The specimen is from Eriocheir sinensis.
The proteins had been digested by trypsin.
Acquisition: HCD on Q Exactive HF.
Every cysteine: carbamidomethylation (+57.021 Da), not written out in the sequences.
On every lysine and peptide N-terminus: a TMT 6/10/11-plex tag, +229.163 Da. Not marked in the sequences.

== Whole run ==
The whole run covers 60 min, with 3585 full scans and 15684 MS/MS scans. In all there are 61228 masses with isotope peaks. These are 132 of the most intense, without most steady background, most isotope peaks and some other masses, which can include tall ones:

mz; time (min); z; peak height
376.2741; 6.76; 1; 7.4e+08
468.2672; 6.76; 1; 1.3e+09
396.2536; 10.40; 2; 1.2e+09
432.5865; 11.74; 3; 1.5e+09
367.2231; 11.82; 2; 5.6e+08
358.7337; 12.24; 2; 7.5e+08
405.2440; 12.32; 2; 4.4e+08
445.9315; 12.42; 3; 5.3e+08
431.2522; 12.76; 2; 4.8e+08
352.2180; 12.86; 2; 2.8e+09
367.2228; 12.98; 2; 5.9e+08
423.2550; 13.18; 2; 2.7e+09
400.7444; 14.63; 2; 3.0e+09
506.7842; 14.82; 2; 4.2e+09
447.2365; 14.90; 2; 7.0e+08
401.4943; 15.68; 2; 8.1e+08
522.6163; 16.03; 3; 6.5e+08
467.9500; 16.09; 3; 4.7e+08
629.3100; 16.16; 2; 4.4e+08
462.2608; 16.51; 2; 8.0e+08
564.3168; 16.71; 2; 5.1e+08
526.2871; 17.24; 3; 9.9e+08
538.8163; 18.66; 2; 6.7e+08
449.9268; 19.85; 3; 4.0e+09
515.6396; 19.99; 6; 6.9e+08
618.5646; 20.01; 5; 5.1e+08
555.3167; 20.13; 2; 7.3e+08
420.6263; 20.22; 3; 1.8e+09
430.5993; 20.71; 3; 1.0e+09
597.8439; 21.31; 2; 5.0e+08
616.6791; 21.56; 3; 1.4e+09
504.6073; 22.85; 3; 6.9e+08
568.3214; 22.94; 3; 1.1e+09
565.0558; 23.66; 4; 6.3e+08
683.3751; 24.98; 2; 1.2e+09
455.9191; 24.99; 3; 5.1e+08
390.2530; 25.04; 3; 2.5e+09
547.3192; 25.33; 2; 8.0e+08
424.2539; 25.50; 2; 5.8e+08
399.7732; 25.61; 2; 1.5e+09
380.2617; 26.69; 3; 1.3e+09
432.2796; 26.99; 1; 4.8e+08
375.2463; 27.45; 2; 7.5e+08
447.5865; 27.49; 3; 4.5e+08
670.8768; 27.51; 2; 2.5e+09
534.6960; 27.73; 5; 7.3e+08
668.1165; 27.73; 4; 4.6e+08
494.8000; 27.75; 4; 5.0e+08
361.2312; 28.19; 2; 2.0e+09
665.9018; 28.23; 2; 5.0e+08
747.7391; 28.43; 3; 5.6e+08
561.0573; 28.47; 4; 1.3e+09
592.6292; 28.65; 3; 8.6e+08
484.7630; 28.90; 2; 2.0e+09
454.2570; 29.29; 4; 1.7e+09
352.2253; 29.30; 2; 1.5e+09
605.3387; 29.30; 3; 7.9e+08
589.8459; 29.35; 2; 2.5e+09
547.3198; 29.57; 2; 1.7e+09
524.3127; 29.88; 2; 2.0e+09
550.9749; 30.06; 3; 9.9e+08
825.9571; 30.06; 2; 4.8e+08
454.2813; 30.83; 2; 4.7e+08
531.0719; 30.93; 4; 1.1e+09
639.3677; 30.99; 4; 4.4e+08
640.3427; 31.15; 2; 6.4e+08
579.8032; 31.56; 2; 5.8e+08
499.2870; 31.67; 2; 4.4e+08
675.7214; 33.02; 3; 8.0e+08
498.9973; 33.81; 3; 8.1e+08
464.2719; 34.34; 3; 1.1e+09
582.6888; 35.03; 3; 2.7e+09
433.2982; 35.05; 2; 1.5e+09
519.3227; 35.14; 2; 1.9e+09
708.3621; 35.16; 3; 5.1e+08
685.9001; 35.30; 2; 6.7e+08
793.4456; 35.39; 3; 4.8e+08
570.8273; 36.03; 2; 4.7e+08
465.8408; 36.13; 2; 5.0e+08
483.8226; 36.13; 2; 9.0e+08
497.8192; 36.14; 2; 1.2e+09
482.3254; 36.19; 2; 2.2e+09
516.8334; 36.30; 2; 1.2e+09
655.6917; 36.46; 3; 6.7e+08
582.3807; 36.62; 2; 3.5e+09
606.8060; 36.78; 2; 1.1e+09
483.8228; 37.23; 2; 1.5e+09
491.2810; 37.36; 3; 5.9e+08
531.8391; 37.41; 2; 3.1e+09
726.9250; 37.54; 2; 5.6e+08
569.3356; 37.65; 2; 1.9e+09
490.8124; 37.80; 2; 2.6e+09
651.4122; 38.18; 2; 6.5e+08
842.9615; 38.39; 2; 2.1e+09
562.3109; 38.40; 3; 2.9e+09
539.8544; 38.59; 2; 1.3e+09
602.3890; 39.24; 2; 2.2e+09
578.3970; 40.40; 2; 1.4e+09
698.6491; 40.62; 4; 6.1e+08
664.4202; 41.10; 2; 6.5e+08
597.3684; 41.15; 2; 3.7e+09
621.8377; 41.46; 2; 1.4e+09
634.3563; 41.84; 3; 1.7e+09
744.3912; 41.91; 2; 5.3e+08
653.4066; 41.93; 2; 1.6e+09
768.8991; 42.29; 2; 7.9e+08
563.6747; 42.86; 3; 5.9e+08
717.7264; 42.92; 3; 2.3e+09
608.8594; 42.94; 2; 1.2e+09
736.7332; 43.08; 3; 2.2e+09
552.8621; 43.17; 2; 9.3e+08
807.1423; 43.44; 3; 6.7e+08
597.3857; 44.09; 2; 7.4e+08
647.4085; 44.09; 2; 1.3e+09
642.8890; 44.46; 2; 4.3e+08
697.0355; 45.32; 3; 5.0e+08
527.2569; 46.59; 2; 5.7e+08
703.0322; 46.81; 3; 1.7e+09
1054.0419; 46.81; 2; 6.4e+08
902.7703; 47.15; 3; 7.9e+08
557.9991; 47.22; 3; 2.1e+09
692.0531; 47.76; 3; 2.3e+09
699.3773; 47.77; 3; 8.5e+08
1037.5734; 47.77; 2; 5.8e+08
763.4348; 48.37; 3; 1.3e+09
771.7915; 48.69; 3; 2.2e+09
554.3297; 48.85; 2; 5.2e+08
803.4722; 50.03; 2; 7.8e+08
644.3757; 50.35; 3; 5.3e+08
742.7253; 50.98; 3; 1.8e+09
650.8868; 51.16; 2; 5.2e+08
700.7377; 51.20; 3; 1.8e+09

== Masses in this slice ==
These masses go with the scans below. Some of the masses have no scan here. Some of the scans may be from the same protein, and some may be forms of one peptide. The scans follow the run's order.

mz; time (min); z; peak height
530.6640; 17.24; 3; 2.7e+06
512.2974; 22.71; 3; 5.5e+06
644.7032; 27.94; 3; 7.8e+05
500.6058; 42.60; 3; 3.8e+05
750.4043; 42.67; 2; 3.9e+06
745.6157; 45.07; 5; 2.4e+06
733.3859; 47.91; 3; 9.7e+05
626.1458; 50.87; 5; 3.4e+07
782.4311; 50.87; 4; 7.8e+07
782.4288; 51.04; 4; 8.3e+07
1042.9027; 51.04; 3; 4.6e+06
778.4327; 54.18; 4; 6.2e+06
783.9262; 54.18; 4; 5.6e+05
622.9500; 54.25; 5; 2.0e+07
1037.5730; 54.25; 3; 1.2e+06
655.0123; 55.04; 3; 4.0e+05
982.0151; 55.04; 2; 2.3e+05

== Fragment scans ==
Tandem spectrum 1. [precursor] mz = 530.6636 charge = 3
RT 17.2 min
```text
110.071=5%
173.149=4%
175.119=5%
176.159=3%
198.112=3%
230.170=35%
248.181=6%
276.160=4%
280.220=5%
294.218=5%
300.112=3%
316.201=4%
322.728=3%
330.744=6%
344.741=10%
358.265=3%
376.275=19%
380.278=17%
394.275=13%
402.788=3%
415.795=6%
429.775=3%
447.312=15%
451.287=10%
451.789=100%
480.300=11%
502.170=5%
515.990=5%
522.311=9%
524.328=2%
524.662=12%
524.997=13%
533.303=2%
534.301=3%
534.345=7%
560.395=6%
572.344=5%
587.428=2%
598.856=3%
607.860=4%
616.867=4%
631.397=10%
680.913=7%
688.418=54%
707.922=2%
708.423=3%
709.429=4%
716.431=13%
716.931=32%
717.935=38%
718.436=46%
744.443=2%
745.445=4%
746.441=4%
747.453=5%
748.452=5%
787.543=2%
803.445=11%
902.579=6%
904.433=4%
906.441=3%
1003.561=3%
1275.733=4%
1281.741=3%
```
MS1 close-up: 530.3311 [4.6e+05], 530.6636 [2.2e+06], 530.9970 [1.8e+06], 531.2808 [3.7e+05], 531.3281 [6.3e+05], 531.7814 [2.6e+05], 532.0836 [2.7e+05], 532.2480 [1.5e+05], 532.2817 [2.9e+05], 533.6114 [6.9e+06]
Match: KTVDGPSAK, confident
Protein: Glyceraldehyde-3-phosphate dehydrogenase (D7RF64, Eriocheir sinensis)
What each peak is: 376.275 [y1]; 447.312 [y2]; 534.345 [y3]; 631.397 [y4]; 316.201 [y4^2+]; 688.418 [y5]; 803.445 [y6]; 1003.561 [y8]; 587.428 [b1]; 294.218 [b1^2+]; 344.741 [b2^2+]; 787.543 [b3]; 394.275 [b3^2+]; 902.579 [b4]; 451.789 [b4^2+]; 480.300 [b5^2+]; 572.344 [b7^2+]; 607.860 [b8^2+]; 358.265 [y1-18]; 598.856 [b8-18^2+]; 524.662 [parent-18^3+]; 230.170 [cleaved tag]; 524.997 [parent-18^3+ isotope]

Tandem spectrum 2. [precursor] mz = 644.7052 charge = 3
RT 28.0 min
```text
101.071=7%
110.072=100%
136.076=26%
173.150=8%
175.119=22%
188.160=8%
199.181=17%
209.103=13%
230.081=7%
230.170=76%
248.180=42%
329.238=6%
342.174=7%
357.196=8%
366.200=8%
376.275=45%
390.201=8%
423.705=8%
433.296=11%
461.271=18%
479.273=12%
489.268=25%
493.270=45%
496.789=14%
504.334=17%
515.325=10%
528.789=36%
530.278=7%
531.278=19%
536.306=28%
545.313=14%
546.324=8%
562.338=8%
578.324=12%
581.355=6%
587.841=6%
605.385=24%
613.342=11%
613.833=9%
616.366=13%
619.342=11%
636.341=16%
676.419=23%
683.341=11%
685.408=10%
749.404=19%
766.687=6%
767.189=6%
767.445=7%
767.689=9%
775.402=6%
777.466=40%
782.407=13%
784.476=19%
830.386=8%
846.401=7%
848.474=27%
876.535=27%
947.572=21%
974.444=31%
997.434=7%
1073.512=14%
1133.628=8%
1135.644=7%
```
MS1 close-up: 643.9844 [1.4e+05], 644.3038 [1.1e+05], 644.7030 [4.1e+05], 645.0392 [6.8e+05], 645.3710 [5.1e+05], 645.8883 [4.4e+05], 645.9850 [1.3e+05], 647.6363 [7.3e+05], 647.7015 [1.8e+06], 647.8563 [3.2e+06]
Match: GLM[+15.9949]TTVHAVTATQK, confident
Protein: Glyceraldehyde-3-phosphate dehydrogenase (D7RF64, Eriocheir sinensis)
What each peak is: 376.275 [y1]; 504.334 [y2]; 605.385 [y3]; 676.419 [y4]; 777.466 [y5]; 876.535 [y6]; 947.572 [y7]; 749.404 [b5]; 848.474 [b6]; 493.270 [b7^2+]; 528.789 [b8^2+]; 578.324 [b9^2+]; 685.408 [b5-64]; 784.476 [b6-64]; 101.071 [imm(Q)]; 110.072 [imm(H)]; 230.170 [cleaved tag]

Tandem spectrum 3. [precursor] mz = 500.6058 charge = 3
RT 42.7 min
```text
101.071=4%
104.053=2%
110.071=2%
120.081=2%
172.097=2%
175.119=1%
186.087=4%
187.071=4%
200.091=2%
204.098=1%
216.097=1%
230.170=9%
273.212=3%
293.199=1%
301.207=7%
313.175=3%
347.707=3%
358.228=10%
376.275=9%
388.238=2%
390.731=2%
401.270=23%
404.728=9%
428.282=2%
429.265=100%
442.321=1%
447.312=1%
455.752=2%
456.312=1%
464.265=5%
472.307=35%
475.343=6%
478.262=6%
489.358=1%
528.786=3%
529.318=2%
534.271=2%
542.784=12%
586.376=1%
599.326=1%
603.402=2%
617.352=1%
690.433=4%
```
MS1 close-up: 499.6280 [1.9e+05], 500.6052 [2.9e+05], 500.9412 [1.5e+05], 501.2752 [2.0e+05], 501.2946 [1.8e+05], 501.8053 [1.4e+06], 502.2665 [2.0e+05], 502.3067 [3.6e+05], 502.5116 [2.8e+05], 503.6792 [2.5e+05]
Match: VLHDNFEIVQG, probable
Protein: Glyceraldehyde-3-phosphate dehydrogenase (D7RF64, Eriocheir sinensis)
What each peak is: 204.098 [y2]; 442.321 [b2]; 347.707 [b4^2+]; 404.728 [b5^2+]; 478.262 [b6^2+]; 542.784 [b7^2+]; 599.326 [b8^2+]; 186.087 [y2-18]; 187.071 [y2-17]; 534.271 [b7-17^2+]; 101.071 [imm(Q)]; 110.071 [imm(H)]; 120.081 [imm(F)]; 230.170 [cleaved tag]

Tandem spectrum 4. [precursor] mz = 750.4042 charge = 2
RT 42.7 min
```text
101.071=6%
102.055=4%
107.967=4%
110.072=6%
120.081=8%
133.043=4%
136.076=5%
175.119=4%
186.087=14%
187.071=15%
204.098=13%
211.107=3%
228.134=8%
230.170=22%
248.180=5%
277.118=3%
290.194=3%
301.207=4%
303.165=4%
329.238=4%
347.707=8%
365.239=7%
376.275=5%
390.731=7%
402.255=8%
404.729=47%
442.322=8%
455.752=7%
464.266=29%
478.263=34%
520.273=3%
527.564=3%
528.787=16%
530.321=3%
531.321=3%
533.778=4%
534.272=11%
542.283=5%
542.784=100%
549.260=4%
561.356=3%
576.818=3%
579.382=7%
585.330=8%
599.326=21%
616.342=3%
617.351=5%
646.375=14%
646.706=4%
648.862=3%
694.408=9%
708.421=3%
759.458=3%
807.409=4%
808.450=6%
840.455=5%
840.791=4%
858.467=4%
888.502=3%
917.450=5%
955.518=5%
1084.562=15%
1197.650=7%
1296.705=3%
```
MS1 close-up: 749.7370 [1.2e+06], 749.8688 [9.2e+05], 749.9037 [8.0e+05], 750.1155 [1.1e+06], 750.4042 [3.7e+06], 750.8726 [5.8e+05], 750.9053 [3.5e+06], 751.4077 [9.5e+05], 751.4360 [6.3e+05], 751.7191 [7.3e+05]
Same neutral mass as scan 3, at another charge and at about the same time. Recurring here: that scan's b2, b5^2+, b6^2+, b7^2+, b8^2+ and y2.
Match: VLHDNFEIVQG, confident
Protein: Glyceraldehyde-3-phosphate dehydrogenase (D7RF64, Eriocheir sinensis)
What each peak is: 204.098 [y2]; 303.165 [y3]; 329.238 [b1]; 442.322 [b2]; 579.382 [b3]; 694.408 [b4]; 808.450 [b5]; 404.729 [b5^2+]; 955.518 [b6]; 478.263 [b6^2+]; 1084.562 [b7]; 542.784 [b7^2+]; 1197.650 [b8]; 599.326 [b8^2+]; 1296.705 [b9]; 648.862 [b9^2+]; 186.087 [y2-18]; 187.071 [y2-17]; 533.778 [b7-18^2+]; 534.272 [b7-17^2+]; 228.134 [VQ internal]; 277.118 [FE internal]; 101.071 [imm(Q)]; 102.055 [imm(E)]; 110.072 [imm(H)]; 120.081 [imm(F)]; 230.170 [cleaved tag]

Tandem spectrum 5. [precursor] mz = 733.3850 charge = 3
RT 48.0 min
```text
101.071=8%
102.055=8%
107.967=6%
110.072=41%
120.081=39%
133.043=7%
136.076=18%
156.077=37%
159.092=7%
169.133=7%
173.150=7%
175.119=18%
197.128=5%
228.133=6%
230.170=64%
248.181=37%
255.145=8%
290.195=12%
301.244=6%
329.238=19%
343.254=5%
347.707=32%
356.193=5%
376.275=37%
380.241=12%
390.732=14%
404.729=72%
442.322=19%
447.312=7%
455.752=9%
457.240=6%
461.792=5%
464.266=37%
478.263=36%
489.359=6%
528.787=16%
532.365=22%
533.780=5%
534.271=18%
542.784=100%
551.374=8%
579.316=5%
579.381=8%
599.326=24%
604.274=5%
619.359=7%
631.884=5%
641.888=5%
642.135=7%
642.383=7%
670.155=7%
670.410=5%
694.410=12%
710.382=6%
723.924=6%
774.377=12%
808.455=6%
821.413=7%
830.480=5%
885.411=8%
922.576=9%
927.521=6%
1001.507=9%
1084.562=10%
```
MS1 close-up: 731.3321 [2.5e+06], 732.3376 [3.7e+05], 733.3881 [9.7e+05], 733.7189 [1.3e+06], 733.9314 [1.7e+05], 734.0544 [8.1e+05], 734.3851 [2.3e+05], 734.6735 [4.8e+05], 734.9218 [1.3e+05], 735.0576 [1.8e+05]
Against scan 3, this peptide measures about 698.34 Da heavier. The peaks in common include that scan's b2, b4^2+, b5^2+, b6^2+, b7^2+ and b8^2+.
Match: VLHDNFEIVQGLM[+15.9949]TTVH, confident
Protein: Glyceraldehyde-3-phosphate dehydrogenase (D7RF64, Eriocheir sinensis)
What each peak is: 156.077 [y1]; 255.145 [y2]; 356.193 [y3]; 457.240 [y4]; 604.274 [y5]; 774.377 [y7]; 1001.507 [y9]; 329.238 [b1]; 442.322 [b2]; 579.381 [b3]; 290.195 [b3^2+]; 694.410 [b4]; 347.707 [b4^2+]; 808.455 [b5]; 404.729 [b5^2+]; 478.263 [b6^2+]; 1084.562 [b7]; 542.784 [b7^2+]; 599.326 [b8^2+]; 710.382 [y7-64]; 885.411 [y8-17]; 533.780 [b7-18^2+]; 534.271 [b7-17^2+]; 301.244 [a1]; 228.133 [VQ internal]; 101.071 [imm(Q)]; 102.055 [imm(E)]; 110.072 [imm(H)]; 120.081 [imm(F)]; 230.170 [cleaved tag]

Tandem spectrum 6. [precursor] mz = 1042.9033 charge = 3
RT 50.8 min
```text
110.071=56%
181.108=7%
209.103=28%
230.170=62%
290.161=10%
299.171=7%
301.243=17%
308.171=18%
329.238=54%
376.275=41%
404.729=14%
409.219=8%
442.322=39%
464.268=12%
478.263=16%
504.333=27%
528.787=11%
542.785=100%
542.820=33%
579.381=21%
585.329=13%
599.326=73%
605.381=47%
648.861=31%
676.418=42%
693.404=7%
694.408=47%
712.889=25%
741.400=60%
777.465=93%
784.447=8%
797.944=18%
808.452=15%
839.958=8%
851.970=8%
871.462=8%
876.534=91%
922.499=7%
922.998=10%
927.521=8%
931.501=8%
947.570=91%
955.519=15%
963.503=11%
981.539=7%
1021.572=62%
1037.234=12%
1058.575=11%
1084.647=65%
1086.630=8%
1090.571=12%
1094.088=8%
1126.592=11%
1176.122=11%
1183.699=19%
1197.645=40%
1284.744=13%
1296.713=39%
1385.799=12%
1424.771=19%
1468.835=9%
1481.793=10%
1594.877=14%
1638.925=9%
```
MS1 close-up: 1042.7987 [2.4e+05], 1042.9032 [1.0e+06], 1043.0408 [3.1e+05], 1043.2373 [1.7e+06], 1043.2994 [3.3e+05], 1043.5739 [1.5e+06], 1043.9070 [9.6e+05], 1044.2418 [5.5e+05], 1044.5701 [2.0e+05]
Compared with scan 5, the neutral mass is about 928.55 Da heavier. Shared peaks include that scan's b2, b3, b4, b5, b5^2+, b6^2+, b7^2+ and b8^2+. Shifted by that mass: scan 5's y2 to 1183.699 (y9 here), y3 to 1284.744 (y10 here), y4 to 1385.799 (y11 here).
Match: VLHDNFEIVQGLM[+15.9949]TTVHAVTATQK, confident
Protein: Glyceraldehyde-3-phosphate dehydrogenase (D7RF64, Eriocheir sinensis)
What each peak is: 376.275 [y1]; 504.333 [y2]; 605.381 [y3]; 676.418 [y4]; 777.465 [y5]; 876.534 [y6]; 947.570 [y7]; 542.820 [y8^2+]; 1183.699 [y9]; 1284.744 [y10]; 1385.799 [y11]; 693.404 [y11^2+]; 851.970 [y14^2+]; 329.238 [b1]; 442.322 [b2]; 579.381 [b3]; 694.408 [b4]; 808.452 [b5]; 404.729 [b5^2+]; 955.519 [b6]; 478.263 [b6^2+]; 542.785 [b7^2+]; 1197.645 [b8]; 599.326 [b8^2+]; 1296.713 [b9]; 648.861 [b9^2+]; 1424.771 [b10]; 712.889 [b10^2+]; 1481.793 [b11]; 741.400 [b11^2+]; 1594.877 [b12]; 797.944 [b12^2+]; 871.462 [b13^2+]; 1090.571 [b17^2+]; 1468.835 [y12-64]; 1638.925 [y14-64]; 963.503 [b15-18^2+]; 301.243 [a1]; 927.521 [a6]; 1021.572 [parent-64^3+]; 1037.234 [parent-17^3+]; 181.108 [HA-28 internal]; 209.103 [HA internal]; 299.171 [QGL internal]; 308.171 [VHA internal]; 409.219 [TVHA internal]; 110.071 [imm(H)]; 230.170 [cleaved tag]

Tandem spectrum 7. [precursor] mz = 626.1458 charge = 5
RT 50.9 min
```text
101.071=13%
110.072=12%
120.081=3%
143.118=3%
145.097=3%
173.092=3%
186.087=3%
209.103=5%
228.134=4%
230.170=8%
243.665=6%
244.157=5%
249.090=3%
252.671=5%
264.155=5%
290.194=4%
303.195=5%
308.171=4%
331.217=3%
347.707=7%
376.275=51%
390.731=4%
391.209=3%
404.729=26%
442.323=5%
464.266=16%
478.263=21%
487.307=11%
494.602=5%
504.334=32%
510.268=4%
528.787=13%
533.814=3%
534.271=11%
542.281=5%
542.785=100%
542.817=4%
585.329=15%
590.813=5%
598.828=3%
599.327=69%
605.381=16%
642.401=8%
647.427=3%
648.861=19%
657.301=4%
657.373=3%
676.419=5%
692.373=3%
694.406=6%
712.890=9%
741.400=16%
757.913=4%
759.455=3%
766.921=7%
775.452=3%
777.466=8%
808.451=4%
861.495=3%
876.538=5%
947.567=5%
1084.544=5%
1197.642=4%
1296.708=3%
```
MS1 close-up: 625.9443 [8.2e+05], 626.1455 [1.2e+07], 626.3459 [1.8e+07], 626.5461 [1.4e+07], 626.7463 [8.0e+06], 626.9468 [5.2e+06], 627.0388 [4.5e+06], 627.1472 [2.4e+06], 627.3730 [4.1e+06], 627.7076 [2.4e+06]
The same neutral mass as scan 6, at another charge and at about the same time. Recurring here: that scan's y1, y2, y3, y4, y5, y6, y7 and y8^2+.
Match: VLHDNFEIVQGLM[+15.9949]TTVHAVTATQK, confident
Protein: Glyceraldehyde-3-phosphate dehydrogenase (D7RF64, Eriocheir sinensis)
What each peak is: 376.275 [y1]; 504.334 [y2]; 252.671 [y2^2+]; 605.381 [y3]; 303.195 [y3^2+]; 676.419 [y4]; 777.466 [y5]; 876.538 [y6]; 947.567 [y7]; 542.817 [y8^2+]; 766.921 [y12^2+]; 442.323 [b2]; 290.194 [b3^2+]; 694.406 [b4]; 347.707 [b4^2+]; 808.451 [b5]; 404.729 [b5^2+]; 478.263 [b6^2+]; 542.785 [b7^2+]; 1197.642 [b8]; 599.327 [b8^2+]; 1296.708 [b9]; 648.861 [b9^2+]; 712.890 [b10^2+]; 741.400 [b11^2+]; 487.307 [y2-17]; 244.157 [y2-17^2+]; 759.455 [y5-18]; 533.814 [y8-18^2+]; 757.913 [y12-18^2+]; 534.271 [b7-17^2+]; 590.813 [b8-17^2+]; 145.097 [TA-28 internal]; 173.092 [TA internal]; 186.087 [QG internal]; 209.103 [HA internal]; 228.134 [VQ internal]; 249.090 [M[+15.9949]T internal]; 308.171 [VHA internal]; 101.071 [imm(Q)]; 110.072 [imm(H)]; 120.081 [imm(F)]; 230.170 [cleaved tag]

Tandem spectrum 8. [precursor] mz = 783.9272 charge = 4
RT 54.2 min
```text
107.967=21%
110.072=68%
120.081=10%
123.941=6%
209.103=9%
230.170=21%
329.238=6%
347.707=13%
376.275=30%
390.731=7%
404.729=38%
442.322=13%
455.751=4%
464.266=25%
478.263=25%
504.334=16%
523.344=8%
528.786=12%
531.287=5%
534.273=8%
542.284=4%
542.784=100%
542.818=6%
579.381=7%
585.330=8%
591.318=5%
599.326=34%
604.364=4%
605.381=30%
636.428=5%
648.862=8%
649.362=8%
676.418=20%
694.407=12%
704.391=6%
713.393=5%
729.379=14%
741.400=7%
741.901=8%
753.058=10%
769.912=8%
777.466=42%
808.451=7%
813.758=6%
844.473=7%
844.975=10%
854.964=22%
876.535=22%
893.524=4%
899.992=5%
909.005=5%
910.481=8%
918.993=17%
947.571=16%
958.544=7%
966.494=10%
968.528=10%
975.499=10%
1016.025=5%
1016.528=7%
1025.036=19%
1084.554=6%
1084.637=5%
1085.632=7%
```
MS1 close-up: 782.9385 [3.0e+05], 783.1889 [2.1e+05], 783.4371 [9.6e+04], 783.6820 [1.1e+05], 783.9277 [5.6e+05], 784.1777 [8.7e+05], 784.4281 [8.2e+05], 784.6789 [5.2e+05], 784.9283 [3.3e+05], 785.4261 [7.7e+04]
Match: no confident match

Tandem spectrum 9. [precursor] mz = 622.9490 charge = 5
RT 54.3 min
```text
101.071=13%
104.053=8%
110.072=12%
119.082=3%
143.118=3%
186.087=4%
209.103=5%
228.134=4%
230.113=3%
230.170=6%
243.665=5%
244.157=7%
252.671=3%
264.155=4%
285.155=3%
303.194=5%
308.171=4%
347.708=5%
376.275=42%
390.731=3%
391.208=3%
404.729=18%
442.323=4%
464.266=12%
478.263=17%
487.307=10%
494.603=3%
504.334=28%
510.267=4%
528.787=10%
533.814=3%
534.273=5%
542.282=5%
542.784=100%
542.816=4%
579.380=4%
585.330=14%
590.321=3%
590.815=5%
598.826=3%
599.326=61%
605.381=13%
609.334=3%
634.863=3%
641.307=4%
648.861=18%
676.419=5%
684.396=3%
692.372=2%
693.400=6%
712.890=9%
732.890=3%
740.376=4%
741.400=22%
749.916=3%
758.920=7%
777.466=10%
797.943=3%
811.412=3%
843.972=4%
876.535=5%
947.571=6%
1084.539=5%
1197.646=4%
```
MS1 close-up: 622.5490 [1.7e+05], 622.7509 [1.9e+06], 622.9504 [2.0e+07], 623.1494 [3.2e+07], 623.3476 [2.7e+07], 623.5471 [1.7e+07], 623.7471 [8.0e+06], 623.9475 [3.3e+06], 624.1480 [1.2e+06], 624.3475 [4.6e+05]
Compared with scan 6, this peptide measures about 15.98 Da lighter. Shared peaks include scan 6's y2, y3, y4, y5, y6, y7, y8^2+ and y11^2+. Shifted by that mass, divided by the ion's charge: scan 6's y14^2+ to 843.972.
Match: VLHDNFEIVQGLMTTVHAVTATQK, confident
Protein: Glyceraldehyde-3-phosphate dehydrogenase (D7RF64, Eriocheir sinensis)
What each peak is: 376.275 [y1]; 504.334 [y2]; 252.671 [y2^2+]; 605.381 [y3]; 303.194 [y3^2+]; 676.419 [y4]; 777.466 [y5]; 876.535 [y6]; 947.571 [y7]; 542.816 [y8^2+]; 693.400 [y11^2+]; 758.920 [y12^2+]; 843.972 [y14^2+]; 442.323 [b2]; 579.380 [b3]; 347.708 [b4^2+]; 404.729 [b5^2+]; 478.263 [b6^2+]; 542.784 [b7^2+]; 1197.646 [b8]; 599.326 [b8^2+]; 648.861 [b9^2+]; 712.890 [b10^2+]; 741.400 [b11^2+]; 797.943 [b12^2+]; 487.307 [y2-17]; 244.157 [y2-17^2+]; 533.814 [y8-18^2+]; 684.396 [y11-18^2+]; 749.916 [y12-18^2+]; 534.273 [b7-17^2+]; 590.321 [b8-18^2+]; 590.815 [b8-17^2+]; 732.890 [b11-17^2+]; 186.087 [QG internal]; 209.103 [HA internal]; 228.134 [VQ internal]; 230.113 [TQ internal]; 285.155 [VQG internal]; 308.171 [VHA internal]; 101.071 [imm(Q)]; 104.053 [imm(M)]; 110.072 [imm(H)]; 230.170 [cleaved tag]

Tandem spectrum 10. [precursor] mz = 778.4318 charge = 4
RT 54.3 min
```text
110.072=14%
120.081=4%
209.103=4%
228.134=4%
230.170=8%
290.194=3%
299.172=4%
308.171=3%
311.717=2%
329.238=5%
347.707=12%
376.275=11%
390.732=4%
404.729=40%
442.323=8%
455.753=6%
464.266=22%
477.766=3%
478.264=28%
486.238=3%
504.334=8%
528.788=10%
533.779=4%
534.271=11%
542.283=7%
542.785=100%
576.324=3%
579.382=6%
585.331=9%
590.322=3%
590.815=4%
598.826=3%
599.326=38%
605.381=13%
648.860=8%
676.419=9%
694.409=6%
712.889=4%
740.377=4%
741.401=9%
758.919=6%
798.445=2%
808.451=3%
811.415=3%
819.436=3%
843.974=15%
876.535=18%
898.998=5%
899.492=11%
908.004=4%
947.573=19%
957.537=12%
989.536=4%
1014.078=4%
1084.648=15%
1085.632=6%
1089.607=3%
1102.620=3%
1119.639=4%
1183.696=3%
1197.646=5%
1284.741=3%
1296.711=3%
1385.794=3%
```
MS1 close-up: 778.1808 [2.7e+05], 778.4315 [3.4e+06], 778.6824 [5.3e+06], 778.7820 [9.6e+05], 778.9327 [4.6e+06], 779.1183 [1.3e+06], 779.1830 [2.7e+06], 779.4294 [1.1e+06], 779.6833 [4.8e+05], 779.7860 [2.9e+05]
The same neutral mass as scan 9, at another charge and at about the same time. The peaks in common include that scan's y1, y2, y3, y4, y6, y7, y12^2+ and y14^2+.
Match: VLHDNFEIVQGLMTTVHAVTATQK, confident
Protein: Glyceraldehyde-3-phosphate dehydrogenase (D7RF64, Eriocheir sinensis)
What each peak is: 376.275 [y1]; 504.334 [y2]; 605.381 [y3]; 676.419 [y4]; 876.535 [y6]; 947.573 [y7]; 1183.696 [y9]; 1284.741 [y10]; 1385.794 [y11]; 758.919 [y12^2+]; 843.974 [y14^2+]; 908.004 [y15^2+]; 957.537 [y16^2+]; 1014.078 [y17^2+]; 329.238 [b1]; 442.323 [b2]; 579.382 [b3]; 290.194 [b3^2+]; 694.409 [b4]; 347.707 [b4^2+]; 808.451 [b5]; 404.729 [b5^2+]; 478.264 [b6^2+]; 542.785 [b7^2+]; 1197.646 [b8]; 599.326 [b8^2+]; 1296.711 [b9]; 648.860 [b9^2+]; 712.889 [b10^2+]; 741.401 [b11^2+]; 898.998 [y15-18^2+]; 899.492 [y15-17^2+]; 533.779 [b7-18^2+]; 534.271 [b7-17^2+]; 590.322 [b8-18^2+]; 590.815 [b8-17^2+]; 209.103 [HA internal]; 228.134 [VQ internal]; 299.172 [QGL internal]; 308.171 [VHA internal]; 110.072 [imm(H)]; 120.081 [imm(F)]; 230.170 [cleaved tag]

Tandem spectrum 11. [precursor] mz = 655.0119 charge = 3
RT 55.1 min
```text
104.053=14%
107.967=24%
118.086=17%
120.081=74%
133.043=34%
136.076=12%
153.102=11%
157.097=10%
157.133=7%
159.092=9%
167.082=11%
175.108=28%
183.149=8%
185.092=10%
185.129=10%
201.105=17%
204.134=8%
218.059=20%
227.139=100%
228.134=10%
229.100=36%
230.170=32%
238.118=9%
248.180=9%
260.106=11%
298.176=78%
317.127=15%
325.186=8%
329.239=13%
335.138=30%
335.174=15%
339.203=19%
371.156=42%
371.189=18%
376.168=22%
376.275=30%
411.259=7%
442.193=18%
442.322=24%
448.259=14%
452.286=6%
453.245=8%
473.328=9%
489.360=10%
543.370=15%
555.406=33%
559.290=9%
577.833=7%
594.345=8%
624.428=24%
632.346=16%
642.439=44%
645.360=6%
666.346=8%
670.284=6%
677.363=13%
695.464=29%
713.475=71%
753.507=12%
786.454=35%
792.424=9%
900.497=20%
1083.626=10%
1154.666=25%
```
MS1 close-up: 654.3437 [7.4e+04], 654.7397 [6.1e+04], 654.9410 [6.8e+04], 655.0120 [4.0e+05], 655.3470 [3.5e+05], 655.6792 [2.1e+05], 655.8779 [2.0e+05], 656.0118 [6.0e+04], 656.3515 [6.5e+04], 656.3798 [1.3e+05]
Match: VIISAPSADAPMFVCGV, confident
Protein: Glyceraldehyde-3-phosphate dehydrogenase (D7RF64, Eriocheir sinensis)
What each peak is: 118.086 [y1]; 175.108 [y2]; 335.138 [y3]; 329.239 [b1]; 442.322 [b2]; 555.406 [b3]; 642.439 [b4]; 713.475 [b5]; 1083.626 [b9]; 1154.666 [b10]; 157.097 [y2-18]; 317.127 [y3-18]; 624.428 [b4-18]; 695.464 [b5-18]; 371.156 [PSAD internal]; 376.168 [PMF internal]; 442.193 [PSADA internal]; 104.053 [imm(M)]; 120.081 [imm(F)]; 133.043 [imm(C(cam))]; 230.170 [cleaved tag]

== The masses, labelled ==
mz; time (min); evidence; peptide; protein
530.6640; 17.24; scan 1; KTVDGPSAK; Glyceraldehyde-3-phosphate dehydrogenase (D7RF64)
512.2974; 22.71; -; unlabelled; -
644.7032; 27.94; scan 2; GLM[+15.9949]TTVHAVTATQK; Glyceraldehyde-3-phosphate dehydrogenase (D7RF64)
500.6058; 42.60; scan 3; VLHDNFEIVQG; Glyceraldehyde-3-phosphate dehydrogenase (D7RF64)
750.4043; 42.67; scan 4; VLHDNFEIVQG; Glyceraldehyde-3-phosphate dehydrogenase (D7RF64)
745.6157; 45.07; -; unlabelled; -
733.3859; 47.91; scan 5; VLHDNFEIVQGLM[+15.9949]TTVH; Glyceraldehyde-3-phosphate dehydrogenase (D7RF64)
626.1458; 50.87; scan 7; VLHDNFEIVQGLM[+15.9949]TTVHAVTATQK; Glyceraldehyde-3-phosphate dehydrogenase (D7RF64)
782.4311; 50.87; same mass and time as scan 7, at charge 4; VLHDNFEIVQGLM[+15.9949]TTVHAVTATQK; Glyceraldehyde-3-phosphate dehydrogenase (D7RF64)
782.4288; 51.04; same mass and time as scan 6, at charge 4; VLHDNFEIVQGLM[+15.9949]TTVHAVTATQK; Glyceraldehyde-3-phosphate dehydrogenase (D7RF64)
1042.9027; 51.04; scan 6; VLHDNFEIVQGLM[+15.9949]TTVHAVTATQK; Glyceraldehyde-3-phosphate dehydrogenase (D7RF64)
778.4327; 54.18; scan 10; VLHDNFEIVQGLMTTVHAVTATQK; Glyceraldehyde-3-phosphate dehydrogenase (D7RF64)
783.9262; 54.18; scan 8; unlabelled; -
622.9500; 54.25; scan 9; VLHDNFEIVQGLMTTVHAVTATQK; Glyceraldehyde-3-phosphate dehydrogenase (D7RF64)
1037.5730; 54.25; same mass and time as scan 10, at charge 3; VLHDNFEIVQGLMTTVHAVTATQK; Glyceraldehyde-3-phosphate dehydrogenase (D7RF64)
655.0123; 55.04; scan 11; VIISAPSADAPMFVCGV; Glyceraldehyde-3-phosphate dehydrogenase (D7RF64)
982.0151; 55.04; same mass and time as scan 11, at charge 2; VIISAPSADAPMFVCGV; Glyceraldehyde-3-phosphate dehydrogenase (D7RF64)

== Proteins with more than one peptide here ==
- Scans 1, 2, 3, 4, 5, 6, 7, 9, 10 and 11: 6 peptides of Glyceraldehyde-3-phosphate dehydrogenase (D7RF64, Eriocheir sinensis). These scans cover residues 116-132 and 160-191 of its 333 residues.